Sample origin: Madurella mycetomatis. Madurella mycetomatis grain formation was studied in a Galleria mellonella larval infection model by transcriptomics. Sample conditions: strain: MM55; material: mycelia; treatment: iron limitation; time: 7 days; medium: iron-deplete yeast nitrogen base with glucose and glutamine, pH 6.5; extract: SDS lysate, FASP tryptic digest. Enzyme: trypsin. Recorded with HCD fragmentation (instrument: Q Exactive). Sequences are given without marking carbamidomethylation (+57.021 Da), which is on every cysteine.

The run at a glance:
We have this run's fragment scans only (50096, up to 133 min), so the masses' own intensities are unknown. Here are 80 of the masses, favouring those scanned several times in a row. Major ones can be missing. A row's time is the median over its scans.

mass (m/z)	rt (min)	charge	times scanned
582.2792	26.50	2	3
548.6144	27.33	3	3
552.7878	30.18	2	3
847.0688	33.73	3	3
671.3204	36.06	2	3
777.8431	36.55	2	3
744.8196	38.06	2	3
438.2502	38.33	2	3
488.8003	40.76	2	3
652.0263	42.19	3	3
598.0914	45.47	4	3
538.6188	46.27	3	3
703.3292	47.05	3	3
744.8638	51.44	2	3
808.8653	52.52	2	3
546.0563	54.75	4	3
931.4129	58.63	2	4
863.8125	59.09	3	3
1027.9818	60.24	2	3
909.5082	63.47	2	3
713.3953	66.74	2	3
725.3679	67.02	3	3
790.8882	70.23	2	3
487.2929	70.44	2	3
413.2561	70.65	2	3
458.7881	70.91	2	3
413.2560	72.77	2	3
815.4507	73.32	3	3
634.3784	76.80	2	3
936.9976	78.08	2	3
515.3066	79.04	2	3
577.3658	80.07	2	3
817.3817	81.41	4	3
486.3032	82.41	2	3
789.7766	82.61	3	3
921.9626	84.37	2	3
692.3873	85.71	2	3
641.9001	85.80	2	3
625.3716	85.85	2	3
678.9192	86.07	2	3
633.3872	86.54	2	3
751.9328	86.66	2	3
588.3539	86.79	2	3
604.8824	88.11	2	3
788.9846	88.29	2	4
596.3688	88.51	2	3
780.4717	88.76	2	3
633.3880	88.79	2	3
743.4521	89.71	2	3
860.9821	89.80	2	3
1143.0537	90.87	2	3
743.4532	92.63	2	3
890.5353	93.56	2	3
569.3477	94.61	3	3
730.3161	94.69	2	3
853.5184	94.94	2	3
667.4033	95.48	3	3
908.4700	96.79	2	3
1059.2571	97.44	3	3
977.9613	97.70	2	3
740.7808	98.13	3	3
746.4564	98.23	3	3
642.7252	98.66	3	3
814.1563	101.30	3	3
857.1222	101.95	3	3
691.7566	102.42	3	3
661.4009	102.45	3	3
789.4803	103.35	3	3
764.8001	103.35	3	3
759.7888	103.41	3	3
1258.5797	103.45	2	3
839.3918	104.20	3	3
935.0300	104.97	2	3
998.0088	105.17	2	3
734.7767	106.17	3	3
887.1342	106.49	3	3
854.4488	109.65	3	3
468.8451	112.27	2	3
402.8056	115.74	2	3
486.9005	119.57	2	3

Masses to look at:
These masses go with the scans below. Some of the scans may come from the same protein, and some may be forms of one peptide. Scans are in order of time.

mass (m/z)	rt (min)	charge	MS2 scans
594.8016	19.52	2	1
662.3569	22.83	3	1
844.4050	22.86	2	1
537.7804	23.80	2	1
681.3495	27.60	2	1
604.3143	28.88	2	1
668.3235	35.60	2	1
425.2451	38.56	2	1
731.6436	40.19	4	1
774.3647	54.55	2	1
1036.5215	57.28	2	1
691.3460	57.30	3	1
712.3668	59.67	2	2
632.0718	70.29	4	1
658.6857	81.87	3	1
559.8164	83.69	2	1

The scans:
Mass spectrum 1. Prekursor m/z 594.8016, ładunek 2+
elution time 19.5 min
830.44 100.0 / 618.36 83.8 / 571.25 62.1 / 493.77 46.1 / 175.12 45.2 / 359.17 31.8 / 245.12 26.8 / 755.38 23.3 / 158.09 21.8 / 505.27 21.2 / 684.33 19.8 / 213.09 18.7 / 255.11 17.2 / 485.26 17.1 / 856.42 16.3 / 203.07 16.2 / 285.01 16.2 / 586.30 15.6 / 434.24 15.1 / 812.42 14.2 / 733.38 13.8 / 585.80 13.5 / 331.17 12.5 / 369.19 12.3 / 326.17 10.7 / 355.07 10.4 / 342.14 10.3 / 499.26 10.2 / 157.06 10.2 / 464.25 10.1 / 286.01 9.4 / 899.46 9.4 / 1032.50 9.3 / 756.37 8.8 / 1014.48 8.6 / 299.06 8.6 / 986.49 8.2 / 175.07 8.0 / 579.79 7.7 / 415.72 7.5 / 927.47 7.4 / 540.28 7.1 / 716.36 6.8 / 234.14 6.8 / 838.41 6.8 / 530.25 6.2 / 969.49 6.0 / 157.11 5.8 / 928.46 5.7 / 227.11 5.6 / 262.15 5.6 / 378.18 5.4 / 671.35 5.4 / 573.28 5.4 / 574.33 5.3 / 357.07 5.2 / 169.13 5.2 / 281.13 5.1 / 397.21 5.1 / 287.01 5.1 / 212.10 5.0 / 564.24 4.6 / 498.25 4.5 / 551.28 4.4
Possible sequences:
#1 SDRPDLATASR (prob. 0.99)
Annotated peaks: y1 = 175.12; y2 = 262.15; y4 = 434.24; y5 = 505.27; y6 = 618.36; y7 = 733.38; y8 = 830.44; y8++ = 415.72; y9++ = 493.77; y10++ = 551.28; b2 = 203.07; b3 = 359.17; b5 = 571.25; b6 = 684.33; b7 = 755.38; b7++ = 378.18; b8 = 856.42; b10 = 1014.48; y1-H2O = 157.11; y1-NH3 = 158.09; y2-NH3 = 245.12; y7-NH3 = 716.36; y8-H2O = 812.42; y9-NH3++ = 485.26; b3-NH3 = 342.14; b7-H2O++ = 369.19; b8-H2O = 838.41; a2 = 175.07; a3 = 331.17; a10 = 986.49; precursor-H2O++ = 585.80; precursor-NH3++ = 586.30; internal PD = 213.09; internal PDL = 326.17; internal PDLA = 397.21

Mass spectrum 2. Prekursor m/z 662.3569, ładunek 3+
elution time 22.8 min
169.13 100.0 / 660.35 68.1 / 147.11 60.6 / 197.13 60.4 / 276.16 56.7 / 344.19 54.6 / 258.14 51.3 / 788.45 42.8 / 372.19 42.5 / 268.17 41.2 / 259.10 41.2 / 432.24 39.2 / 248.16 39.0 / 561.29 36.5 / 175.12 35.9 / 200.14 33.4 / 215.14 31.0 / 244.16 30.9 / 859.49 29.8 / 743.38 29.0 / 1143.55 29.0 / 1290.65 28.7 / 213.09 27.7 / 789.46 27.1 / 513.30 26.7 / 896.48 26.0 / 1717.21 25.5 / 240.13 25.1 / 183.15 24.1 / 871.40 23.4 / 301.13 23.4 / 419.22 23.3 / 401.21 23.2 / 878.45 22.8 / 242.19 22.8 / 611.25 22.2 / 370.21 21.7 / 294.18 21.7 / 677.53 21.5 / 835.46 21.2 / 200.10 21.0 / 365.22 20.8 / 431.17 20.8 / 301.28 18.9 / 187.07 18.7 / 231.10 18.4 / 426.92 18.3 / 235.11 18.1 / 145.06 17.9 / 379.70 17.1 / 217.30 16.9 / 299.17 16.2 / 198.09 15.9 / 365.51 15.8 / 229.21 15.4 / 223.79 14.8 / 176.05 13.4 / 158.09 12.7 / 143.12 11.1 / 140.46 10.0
Possible sequences:
#1 GSNIKPVAEETAKVEGVEK (prob. 0.99)
Annotated peaks: y1 = 147.11; y2 = 276.16; y4 = 432.24; y5 = 561.29; y6 = 660.35; y7 = 788.45; y8 = 859.49; b2 = 145.06; b3 = 259.10; b4 = 372.19; b6++ = 299.17; b9 = 896.48; y2-H2O = 258.14; a4 = 344.19; internal PVA = 268.17; internal AEET = 431.17

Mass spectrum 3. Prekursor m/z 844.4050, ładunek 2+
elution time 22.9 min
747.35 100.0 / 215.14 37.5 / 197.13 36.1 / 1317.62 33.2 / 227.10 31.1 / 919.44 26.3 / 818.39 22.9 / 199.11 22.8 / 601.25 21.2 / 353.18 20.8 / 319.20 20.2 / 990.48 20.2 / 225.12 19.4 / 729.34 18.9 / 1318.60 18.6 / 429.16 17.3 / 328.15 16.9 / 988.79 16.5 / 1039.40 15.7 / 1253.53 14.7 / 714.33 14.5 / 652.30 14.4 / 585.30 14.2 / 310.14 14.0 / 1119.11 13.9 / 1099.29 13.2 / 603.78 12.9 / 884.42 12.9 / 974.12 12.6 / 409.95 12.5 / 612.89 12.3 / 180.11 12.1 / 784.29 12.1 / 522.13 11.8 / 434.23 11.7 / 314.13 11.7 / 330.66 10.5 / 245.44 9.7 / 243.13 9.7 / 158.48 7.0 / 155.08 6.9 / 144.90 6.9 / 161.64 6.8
Possible sequences:
#1 EIQPETATAPTDDTAK (prob. 0.99)
Annotated peaks: y3 = 319.20; y4 = 434.23; y7 = 747.35; y8 = 818.39; y9 = 919.44; y10 = 990.48; y13 = 1317.62; b2 = 243.13; y7-H2O = 729.34; y14-H2O++ = 714.33; b2-H2O = 225.12; b3-H2O = 353.18; a2 = 215.14; internal PT = 199.11; internal PE = 227.10; internal PET-H2O = 310.14; internal PTD = 314.13; internal PET = 328.15; internal PTDD = 429.16; internal PTDDTA = 601.25

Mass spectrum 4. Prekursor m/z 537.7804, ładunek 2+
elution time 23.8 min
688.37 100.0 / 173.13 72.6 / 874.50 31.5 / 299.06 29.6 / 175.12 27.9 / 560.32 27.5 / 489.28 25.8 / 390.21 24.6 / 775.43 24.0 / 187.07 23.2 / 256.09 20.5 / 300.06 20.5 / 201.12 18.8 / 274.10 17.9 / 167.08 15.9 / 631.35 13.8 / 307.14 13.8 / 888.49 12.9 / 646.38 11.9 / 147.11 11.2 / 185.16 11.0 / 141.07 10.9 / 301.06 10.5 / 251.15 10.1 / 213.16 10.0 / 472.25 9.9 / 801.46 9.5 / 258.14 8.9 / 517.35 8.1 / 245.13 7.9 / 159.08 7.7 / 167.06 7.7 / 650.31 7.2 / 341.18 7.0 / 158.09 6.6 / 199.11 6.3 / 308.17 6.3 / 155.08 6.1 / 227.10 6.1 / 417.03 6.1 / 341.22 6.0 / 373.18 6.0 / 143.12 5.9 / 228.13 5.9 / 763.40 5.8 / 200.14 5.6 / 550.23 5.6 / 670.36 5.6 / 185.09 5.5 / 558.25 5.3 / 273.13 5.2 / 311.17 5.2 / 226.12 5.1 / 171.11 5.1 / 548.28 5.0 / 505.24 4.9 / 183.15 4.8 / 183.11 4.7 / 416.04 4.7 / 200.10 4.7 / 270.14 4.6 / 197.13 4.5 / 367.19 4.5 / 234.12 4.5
Possible sequences:
#1 ADSLGAAVGASR (prob. 0.99)
Annotated peaks: y1 = 175.12; y4 = 390.21; y5 = 489.28; y6 = 560.32; y7 = 631.35; y8 = 688.37; y9 = 801.46; y10 = 888.49; b2 = 187.07; b3 = 274.10; y1-NH3 = 158.09; y2-NH3 = 245.13; y4-NH3 = 373.18; y5-NH3 = 472.25; y8-H2O = 670.36; b3-H2O = 256.09; a2 = 159.08; internal LG-CO = 143.12; internal LG = 171.11; internal SL-CO = 173.13; internal SL-H2O = 183.11; internal GAA = 200.10; internal SL = 201.12; internal AVG = 228.13; internal SLG = 258.14

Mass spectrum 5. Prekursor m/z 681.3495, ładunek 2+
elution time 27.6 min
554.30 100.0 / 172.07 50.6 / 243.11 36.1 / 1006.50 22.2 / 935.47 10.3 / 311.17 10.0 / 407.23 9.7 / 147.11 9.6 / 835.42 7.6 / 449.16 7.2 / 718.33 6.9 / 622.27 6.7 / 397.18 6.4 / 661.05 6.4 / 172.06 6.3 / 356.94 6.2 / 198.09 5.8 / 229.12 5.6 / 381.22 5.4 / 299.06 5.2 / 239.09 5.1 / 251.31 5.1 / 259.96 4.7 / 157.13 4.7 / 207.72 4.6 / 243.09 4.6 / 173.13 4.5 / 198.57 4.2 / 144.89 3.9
Possible sequences:
#1 GNAIATVESSDAVK (prob. 0.85)
#2 anything else (prob. 0.15)
Annotated peaks: y1 = 147.11; y9 = 935.47; y10 = 1006.50; b2 = 172.07; b3 = 243.11; y7-NH3 = 718.33

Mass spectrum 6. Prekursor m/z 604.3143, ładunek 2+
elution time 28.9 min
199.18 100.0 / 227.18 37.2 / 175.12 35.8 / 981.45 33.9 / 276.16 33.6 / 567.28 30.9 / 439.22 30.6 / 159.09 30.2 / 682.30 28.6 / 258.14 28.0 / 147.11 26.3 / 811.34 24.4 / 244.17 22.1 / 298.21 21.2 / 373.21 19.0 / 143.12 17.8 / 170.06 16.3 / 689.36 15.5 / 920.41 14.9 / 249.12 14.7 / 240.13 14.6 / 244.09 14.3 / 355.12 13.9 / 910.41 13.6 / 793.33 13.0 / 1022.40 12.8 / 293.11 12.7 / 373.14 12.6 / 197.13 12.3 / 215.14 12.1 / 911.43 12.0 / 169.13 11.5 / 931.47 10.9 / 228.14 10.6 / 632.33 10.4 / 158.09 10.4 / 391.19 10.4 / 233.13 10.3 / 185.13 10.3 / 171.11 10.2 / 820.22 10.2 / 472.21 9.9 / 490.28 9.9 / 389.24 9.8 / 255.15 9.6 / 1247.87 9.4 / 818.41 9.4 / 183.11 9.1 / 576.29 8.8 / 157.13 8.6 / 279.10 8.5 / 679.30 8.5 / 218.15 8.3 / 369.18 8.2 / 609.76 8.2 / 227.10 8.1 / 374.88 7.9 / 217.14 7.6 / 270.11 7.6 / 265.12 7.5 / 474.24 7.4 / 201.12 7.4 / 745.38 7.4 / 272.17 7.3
Possible sequences:
#1 IIAVEN[+0.9840]GAYEK (prob. 0.99)
Annotated peaks: y1 = 147.11; y2 = 276.16; y3 = 439.22; y5 = 567.28; y6 = 682.30; y7 = 811.34; y8 = 910.41; y9 = 981.45; b2 = 227.18; b3 = 298.21; y2-H2O = 258.14; y7-H2O = 793.33; a2 = 199.18; internal AV-CO = 143.12; internal IA-CO = 157.13; internal AV = 171.11; internal IA = 185.13; internal N[+0.9840]GA = 244.09; internal YE-CO = 265.12; internal YE = 293.11; internal EN[+0.9840]GA = 373.14

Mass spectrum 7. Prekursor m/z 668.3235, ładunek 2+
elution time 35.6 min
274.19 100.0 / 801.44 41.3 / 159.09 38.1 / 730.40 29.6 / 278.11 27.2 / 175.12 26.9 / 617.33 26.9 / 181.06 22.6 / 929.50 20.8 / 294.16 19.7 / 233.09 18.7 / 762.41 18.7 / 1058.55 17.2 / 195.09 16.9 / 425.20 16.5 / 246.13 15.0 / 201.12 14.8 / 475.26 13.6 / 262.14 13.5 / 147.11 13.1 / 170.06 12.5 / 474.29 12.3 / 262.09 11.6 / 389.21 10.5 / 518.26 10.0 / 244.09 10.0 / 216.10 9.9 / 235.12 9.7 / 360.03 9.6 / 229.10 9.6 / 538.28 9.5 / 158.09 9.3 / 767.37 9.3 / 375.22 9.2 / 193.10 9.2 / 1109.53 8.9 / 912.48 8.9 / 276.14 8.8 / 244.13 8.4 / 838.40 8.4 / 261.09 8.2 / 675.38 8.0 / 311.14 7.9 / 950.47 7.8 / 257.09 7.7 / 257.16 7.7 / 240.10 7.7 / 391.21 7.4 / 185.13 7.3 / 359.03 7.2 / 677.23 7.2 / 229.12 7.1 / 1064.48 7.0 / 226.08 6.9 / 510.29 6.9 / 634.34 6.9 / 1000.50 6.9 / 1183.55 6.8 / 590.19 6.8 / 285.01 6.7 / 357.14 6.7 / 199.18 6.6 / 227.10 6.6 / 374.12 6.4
Possible sequences:
#1 YNEQALVEDVR (prob. 0.90)
Annotated peaks: y1 = 175.12; y2 = 274.19; y3 = 389.21; y4 = 518.26; y5 = 617.33; y6 = 730.40; y7 = 801.44; y8 = 929.50; y9 = 1058.55; b2 = 278.11; y1-NH3 = 158.09; y2-NH3 = 257.16; y8-NH3 = 912.48; b2-NH3 = 261.09

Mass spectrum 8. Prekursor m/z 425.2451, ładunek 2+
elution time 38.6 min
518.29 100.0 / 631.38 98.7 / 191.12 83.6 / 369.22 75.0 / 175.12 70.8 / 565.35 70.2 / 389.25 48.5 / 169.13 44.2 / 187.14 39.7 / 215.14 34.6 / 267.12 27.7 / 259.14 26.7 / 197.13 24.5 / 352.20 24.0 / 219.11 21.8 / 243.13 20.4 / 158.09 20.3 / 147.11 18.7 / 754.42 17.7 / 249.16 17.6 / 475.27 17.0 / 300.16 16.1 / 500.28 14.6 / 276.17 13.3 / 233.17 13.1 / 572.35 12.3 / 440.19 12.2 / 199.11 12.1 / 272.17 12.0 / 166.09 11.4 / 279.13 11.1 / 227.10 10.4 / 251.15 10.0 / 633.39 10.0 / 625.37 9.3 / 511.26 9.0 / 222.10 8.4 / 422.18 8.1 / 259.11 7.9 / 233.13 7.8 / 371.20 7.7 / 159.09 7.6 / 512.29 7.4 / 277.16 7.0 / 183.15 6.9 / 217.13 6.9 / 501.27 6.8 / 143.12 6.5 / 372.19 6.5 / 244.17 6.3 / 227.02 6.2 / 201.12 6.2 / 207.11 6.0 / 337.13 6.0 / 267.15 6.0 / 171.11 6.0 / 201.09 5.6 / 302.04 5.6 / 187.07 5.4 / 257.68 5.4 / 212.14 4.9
Possible sequences:
#1 AFIELTR (prob. 0.99)
Annotated peaks: y1 = 175.12; y2 = 276.17; y3 = 389.25; y4 = 518.29; y5 = 631.38; b2 = 219.11; y1-NH3 = 158.09; y2-NH3 = 259.14; y4-H2O = 500.28; y4-NH3 = 501.27; a2 = 191.12; internal LT-CO = 187.14; internal LT-H2O = 197.13; internal LT = 215.14; internal IE = 243.13

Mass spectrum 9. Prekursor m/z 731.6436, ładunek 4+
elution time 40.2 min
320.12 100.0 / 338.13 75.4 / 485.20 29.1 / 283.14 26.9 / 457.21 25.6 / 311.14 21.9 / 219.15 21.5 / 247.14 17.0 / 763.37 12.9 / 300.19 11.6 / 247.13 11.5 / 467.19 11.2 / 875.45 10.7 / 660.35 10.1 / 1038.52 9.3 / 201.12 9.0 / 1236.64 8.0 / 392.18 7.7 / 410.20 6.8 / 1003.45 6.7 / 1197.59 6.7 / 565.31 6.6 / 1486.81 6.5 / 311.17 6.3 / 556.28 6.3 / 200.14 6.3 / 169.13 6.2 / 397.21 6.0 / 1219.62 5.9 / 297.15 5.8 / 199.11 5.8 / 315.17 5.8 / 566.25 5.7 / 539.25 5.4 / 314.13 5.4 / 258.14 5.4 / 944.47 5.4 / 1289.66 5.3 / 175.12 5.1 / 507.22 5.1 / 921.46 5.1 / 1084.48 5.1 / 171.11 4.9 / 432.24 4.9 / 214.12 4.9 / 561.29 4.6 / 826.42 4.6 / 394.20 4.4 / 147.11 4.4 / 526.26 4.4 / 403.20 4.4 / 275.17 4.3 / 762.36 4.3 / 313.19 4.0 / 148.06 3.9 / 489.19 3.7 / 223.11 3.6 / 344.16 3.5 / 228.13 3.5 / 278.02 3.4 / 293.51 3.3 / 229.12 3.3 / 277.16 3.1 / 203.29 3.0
Against scan 2, the neutral mass is about 938.50 Da heavier. Recurring here: that scan's y1, y4, y5 and y6. Shifted by that mass: that scan's b3 to 1197.59 (b13 here).
Possible sequences:
#1 LGGSIHGFVAGSNIKPVAEETAKVEGVEK (prob. 0.90)
Annotated peaks: y1 = 147.11; y4 = 432.24; y5 = 561.29; y6 = 660.35; y12 = 1289.66; b2 = 171.11; b3 = 228.13; b4 = 315.17; b6 = 565.31; b13 = 1197.59; y2-H2O = 258.14; b4-H2O = 297.15; a3 = 200.14

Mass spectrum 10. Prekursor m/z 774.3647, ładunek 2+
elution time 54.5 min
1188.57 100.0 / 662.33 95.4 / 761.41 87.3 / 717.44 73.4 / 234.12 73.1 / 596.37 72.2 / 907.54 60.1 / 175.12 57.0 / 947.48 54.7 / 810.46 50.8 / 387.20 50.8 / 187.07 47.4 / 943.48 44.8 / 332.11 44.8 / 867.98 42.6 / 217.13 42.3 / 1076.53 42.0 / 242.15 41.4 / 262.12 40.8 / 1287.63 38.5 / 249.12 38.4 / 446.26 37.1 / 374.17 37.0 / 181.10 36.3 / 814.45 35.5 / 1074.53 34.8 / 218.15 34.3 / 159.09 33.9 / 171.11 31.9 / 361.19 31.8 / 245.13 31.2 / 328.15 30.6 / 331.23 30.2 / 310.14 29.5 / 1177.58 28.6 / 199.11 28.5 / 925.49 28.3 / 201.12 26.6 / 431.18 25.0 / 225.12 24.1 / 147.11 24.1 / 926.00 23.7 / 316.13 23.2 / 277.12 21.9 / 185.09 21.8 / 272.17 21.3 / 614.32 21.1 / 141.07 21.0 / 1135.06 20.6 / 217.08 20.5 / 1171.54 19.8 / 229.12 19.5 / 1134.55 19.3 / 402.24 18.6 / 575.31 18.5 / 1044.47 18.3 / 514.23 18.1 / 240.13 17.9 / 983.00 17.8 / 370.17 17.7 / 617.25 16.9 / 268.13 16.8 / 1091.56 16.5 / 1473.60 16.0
Possible sequences:
#1 ADSPTEWVSEDLAK (prob. 0.99)
Annotated peaks: y1 = 147.11; y2 = 218.15; y3 = 331.23; y4 = 446.26; y5 = 575.31; y6 = 662.33; y7 = 761.41; y8 = 947.48; y9 = 1076.53; y10 = 1177.58; b2 = 187.07; y2-NH3 = 201.12; internal PTE-H2O = 310.14; internal PTE = 328.15; internal SED = 332.11; internal VSED = 431.18; internal PTEW = 514.23; imm(W) = 159.09

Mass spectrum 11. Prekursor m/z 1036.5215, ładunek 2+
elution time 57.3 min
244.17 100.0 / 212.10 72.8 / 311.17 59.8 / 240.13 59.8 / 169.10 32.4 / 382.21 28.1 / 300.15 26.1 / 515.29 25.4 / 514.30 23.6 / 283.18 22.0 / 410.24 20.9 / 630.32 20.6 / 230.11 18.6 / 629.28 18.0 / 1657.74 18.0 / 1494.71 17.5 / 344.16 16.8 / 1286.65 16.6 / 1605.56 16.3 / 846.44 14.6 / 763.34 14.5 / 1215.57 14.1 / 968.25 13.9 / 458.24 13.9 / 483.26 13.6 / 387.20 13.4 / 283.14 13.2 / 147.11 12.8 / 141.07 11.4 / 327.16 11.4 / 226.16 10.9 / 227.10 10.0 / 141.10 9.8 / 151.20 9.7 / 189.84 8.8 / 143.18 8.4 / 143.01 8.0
Possible sequences:
#1 GTAFPAAAVAGGSAAIEDGVDPK (prob. 0.90)
Annotated peaks: y1 = 147.11; y2 = 244.17; y5 = 515.29; y6 = 630.32; y13 = 1215.57; y14 = 1286.65; b3 = 230.11; y2-H2O = 226.16; b2-H2O = 141.07; b3-H2O = 212.10; internal PAA = 240.13; internal PAAA = 311.17; internal AFPA = 387.20; internal PAAAV = 410.24

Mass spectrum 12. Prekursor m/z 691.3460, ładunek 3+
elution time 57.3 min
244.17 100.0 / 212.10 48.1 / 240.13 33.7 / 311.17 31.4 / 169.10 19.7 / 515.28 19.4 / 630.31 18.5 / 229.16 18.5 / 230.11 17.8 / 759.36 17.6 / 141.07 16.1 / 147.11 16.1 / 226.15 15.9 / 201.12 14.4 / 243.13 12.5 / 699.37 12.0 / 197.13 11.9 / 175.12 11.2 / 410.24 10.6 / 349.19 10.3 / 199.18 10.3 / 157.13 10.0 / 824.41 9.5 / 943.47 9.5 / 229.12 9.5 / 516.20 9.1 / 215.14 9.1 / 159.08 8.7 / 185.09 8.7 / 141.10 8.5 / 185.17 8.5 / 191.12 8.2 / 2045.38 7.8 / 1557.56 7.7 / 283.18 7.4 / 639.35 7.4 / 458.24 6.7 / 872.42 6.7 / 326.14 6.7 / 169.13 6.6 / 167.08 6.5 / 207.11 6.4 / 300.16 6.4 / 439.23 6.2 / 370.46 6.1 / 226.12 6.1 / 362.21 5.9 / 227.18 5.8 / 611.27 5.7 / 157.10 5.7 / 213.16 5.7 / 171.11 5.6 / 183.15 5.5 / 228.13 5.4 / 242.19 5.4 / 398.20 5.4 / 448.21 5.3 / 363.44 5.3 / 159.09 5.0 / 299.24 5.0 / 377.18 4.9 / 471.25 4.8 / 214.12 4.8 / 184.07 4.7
The same neutral mass as scan 11, at another charge and at about the same time. Shared peaks include scan 11's b3, y1, y2, y5 and y6.
Possible sequences:
#1 GTAFPAAAVAGGSAAIEDGVDPK (prob. 0.90)
Annotated peaks: y1 = 147.11; y2 = 244.17; y5 = 515.28; y6 = 630.31; y7 = 759.36; y9 = 943.47; b2 = 159.08; b3 = 230.11; b4 = 377.18; y2-H2O = 226.15; b2-H2O = 141.07; b3-H2O = 212.10; a4 = 349.19; internal AAA = 214.12; internal VAG = 228.13; internal PAA = 240.13; internal PAAA = 311.17; internal PAAAV = 410.24

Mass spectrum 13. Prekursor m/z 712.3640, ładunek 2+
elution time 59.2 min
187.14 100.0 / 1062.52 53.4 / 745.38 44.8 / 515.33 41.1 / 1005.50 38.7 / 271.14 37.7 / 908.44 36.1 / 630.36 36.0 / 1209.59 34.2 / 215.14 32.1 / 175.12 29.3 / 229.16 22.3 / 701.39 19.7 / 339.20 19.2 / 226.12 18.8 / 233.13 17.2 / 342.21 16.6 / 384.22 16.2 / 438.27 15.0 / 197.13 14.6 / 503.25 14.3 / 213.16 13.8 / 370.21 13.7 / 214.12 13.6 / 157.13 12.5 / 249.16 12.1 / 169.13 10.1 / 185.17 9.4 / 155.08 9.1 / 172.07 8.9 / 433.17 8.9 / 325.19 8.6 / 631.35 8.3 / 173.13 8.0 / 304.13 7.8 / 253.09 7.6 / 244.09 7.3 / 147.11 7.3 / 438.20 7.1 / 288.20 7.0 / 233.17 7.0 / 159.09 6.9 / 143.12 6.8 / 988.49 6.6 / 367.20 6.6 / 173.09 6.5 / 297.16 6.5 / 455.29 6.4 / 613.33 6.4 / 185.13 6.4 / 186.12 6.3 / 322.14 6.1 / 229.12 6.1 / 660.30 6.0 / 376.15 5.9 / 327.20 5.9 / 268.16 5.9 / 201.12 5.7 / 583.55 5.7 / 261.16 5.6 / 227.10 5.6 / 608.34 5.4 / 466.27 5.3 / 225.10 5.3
Possible sequences:
#1 TLFGPYDDQVLR (prob. 0.99)
Annotated peaks: y1 = 175.12; y2 = 288.20; y4 = 515.33; y5 = 630.36; y6 = 745.38; y7 = 908.44; y8 = 1005.50; y8++ = 503.25; y9 = 1062.52; y10 = 1209.59; b2 = 215.14; y5-NH3 = 613.33; b2-H2O = 197.13; a2 = 187.14; internal GP = 155.08; internal VL-CO = 185.17; internal VL = 213.16; internal LF-CO = 233.17; internal DQ = 244.09; internal LF = 261.16; internal PYD = 376.15; internal GPYD = 433.17

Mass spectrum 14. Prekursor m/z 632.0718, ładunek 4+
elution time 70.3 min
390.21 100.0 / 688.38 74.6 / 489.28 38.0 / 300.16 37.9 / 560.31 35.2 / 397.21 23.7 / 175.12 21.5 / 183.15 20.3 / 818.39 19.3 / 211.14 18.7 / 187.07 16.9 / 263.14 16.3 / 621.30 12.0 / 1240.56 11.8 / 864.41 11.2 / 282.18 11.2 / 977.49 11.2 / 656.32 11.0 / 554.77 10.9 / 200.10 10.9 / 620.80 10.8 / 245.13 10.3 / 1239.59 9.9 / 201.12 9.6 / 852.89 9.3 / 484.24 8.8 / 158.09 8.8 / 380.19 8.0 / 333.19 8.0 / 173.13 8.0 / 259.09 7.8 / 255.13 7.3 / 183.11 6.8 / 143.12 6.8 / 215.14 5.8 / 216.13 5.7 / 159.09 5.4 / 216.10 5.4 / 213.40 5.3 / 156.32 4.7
Possible sequences:
#1 SKEEFDKIMMPLADSLGAAVGASR via the M+2 peak (prob. 0.99)
Annotated peaks: y1 = 175.12; y3 = 333.19; y4 = 390.21; y5 = 489.28; y6 = 560.31; y8 = 688.38; b2 = 216.13; b7 = 864.41; b8 = 977.49; b9++ = 554.77; b10 = 1239.59; b14++ = 818.39; y1-NH3 = 158.09; y2-NH3 = 245.13; b15-H2O++ = 852.89; internal SL-CO = 173.13; internal SL-H2O = 183.11; internal PL-CO = 183.15; internal AD = 187.07; internal GAA = 200.10; internal SL = 201.12; internal PL = 211.14; internal GAS = 216.10; internal EE = 259.09; internal PLA = 282.18; internal LAD = 300.16; internal PLAD = 397.21; internal PLADS = 484.24

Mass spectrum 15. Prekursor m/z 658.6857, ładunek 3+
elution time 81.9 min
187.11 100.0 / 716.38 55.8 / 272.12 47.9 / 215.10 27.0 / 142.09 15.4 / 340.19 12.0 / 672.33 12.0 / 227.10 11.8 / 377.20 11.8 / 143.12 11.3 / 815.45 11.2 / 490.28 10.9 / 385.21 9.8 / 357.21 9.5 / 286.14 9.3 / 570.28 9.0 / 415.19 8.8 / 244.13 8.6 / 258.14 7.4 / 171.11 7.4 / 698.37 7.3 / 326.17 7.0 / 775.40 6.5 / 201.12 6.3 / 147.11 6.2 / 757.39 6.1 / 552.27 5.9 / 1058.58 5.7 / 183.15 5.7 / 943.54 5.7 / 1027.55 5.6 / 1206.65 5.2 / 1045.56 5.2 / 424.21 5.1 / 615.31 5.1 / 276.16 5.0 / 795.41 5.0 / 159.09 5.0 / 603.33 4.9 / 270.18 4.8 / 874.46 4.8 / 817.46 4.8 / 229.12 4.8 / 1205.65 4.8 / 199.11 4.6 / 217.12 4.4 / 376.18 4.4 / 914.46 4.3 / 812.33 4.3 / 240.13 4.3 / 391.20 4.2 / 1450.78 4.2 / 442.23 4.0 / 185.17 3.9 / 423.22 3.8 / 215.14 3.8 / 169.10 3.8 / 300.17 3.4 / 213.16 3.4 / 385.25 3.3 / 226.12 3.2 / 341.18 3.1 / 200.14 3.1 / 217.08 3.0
Possible sequences:
#1 DVGLVGDLFDKVPELTEK (prob. 0.99)
Annotated peaks: y1 = 147.11; y2 = 276.16; y3 = 377.20; y4 = 490.28; y6 = 716.38; y7 = 815.45; y8 = 943.54; y9 = 1058.58; y10 = 1205.65; y10++ = 603.33; y14++ = 795.41; b2 = 215.10; b3 = 272.12; b4 = 385.21; b17++ = 914.46; y2-H2O = 258.14; y6-H2O = 698.37; a2 = 187.11; a3 = 244.13; a4 = 357.21; internal GL-CO = 143.12; internal GL = 171.11; internal LV-CO = 185.17; internal PE-CO = 199.11; internal DL-CO = 201.12; internal LV = 213.16; internal LT = 215.14; internal PE = 227.10; internal DL = 229.12; internal VGL = 270.18; internal GDL = 286.14; internal VPE = 326.17; internal PEL = 340.19; internal DLF = 376.18; internal FDK = 391.20; internal PELTE = 570.28; y10 iso1 = 1206.65

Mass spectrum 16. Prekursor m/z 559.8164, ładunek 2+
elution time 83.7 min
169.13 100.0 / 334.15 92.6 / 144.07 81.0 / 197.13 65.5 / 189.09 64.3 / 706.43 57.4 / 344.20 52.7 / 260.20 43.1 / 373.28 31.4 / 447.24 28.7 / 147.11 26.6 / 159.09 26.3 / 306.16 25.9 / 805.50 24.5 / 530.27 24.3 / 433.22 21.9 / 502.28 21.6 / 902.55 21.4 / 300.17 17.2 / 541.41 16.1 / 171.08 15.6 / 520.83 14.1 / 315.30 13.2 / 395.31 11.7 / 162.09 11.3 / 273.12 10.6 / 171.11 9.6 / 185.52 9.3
Possible sequences:
#1 DTPVFWLLK (prob. 0.95)
Annotated peaks: y1 = 147.11; y2 = 260.20; y3 = 373.28; y5 = 706.43; y6 = 805.50; y7 = 902.55; a2 = 189.09; internal PVF = 344.20; internal VFW = 433.22; internal FWL = 447.24; internal PVFW = 530.27; imm(W) = 159.09

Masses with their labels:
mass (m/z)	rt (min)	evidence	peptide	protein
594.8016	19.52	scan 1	SDRPDLATASR	Probable electron transfer flavoprotein subunit alpha (A0A150ASU2)
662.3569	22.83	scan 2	GSNIKPVAEETAKVEGVEK	Probable electron transfer flavoprotein subunit alpha (A0A150ASU2)
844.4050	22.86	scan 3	EIQPETATAPTDDTAK	Protein VMS1 (A0A175VQH2)
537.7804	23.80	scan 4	ADSLGAAVGASR	Probable electron transfer flavoprotein subunit alpha (A0A150ASU2)
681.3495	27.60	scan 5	GNAIATVESSDAVK	Probable electron transfer flavoprotein subunit alpha (A0A150ASU2)
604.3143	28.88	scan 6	IIAVEN[+0.9840]GAYEK	Probable electron transfer flavoprotein subunit alpha (A0A150ASU2)
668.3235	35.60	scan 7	YNEQALVEDVR	Protein VMS1 (A0A175VQH2)
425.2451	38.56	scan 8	AFIELTR	Protein VMS1 (A0A175VQH2)
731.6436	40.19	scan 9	LGGSIHGFVAGSNIKPVAEETAKVEGVEK	Probable electron transfer flavoprotein subunit alpha (A0A150ASU2)
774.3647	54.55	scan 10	ADSPTEWVSEDLAK	Probable electron transfer flavoprotein subunit alpha (A0A150ASU2)
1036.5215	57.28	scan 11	GTAFPAAAVAGGSAAIEDGVDPK	Probable electron transfer flavoprotein subunit alpha (A0A150ASU2)
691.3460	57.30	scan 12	GTAFPAAAVAGGSAAIEDGVDPK	Probable electron transfer flavoprotein subunit alpha (A0A150ASU2)
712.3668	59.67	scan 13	TLFGPYDDQVLR	Protein VMS1 (A0A175VQH2)
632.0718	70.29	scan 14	SKEEFDKIMMPLADSLGAAVGASR via the M+2 peak	Probable electron transfer flavoprotein subunit alpha (A0A150ASU2)
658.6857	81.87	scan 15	DVGLVGDLFDKVPELTEK	Probable electron transfer flavoprotein subunit alpha (A0A150ASU2)
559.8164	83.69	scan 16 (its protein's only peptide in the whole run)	DTPVFWLLK	Uncharacterized protein (A0A175VQT2) (rests on one peptide)

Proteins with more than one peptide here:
- Scans 1, 2, 4, 5, 6, 9, 10, 11, 12, 14 and 15: 10 peptides of Probable electron transfer flavoprotein subunit alpha (MMYC01_200105, A0A150ASU2). These scans cover residues 63-102, 167-180, 186-233, 243-266 and 329-346 of its 350 residues.
- Scans 3, 7, 8 and 13: 4 peptides of Protein VMS1 (MMYC01_210120, A0A175VQH2). These scans cover residues 95-105, 133-144, 168-174 and 179-194 of its 432 residues.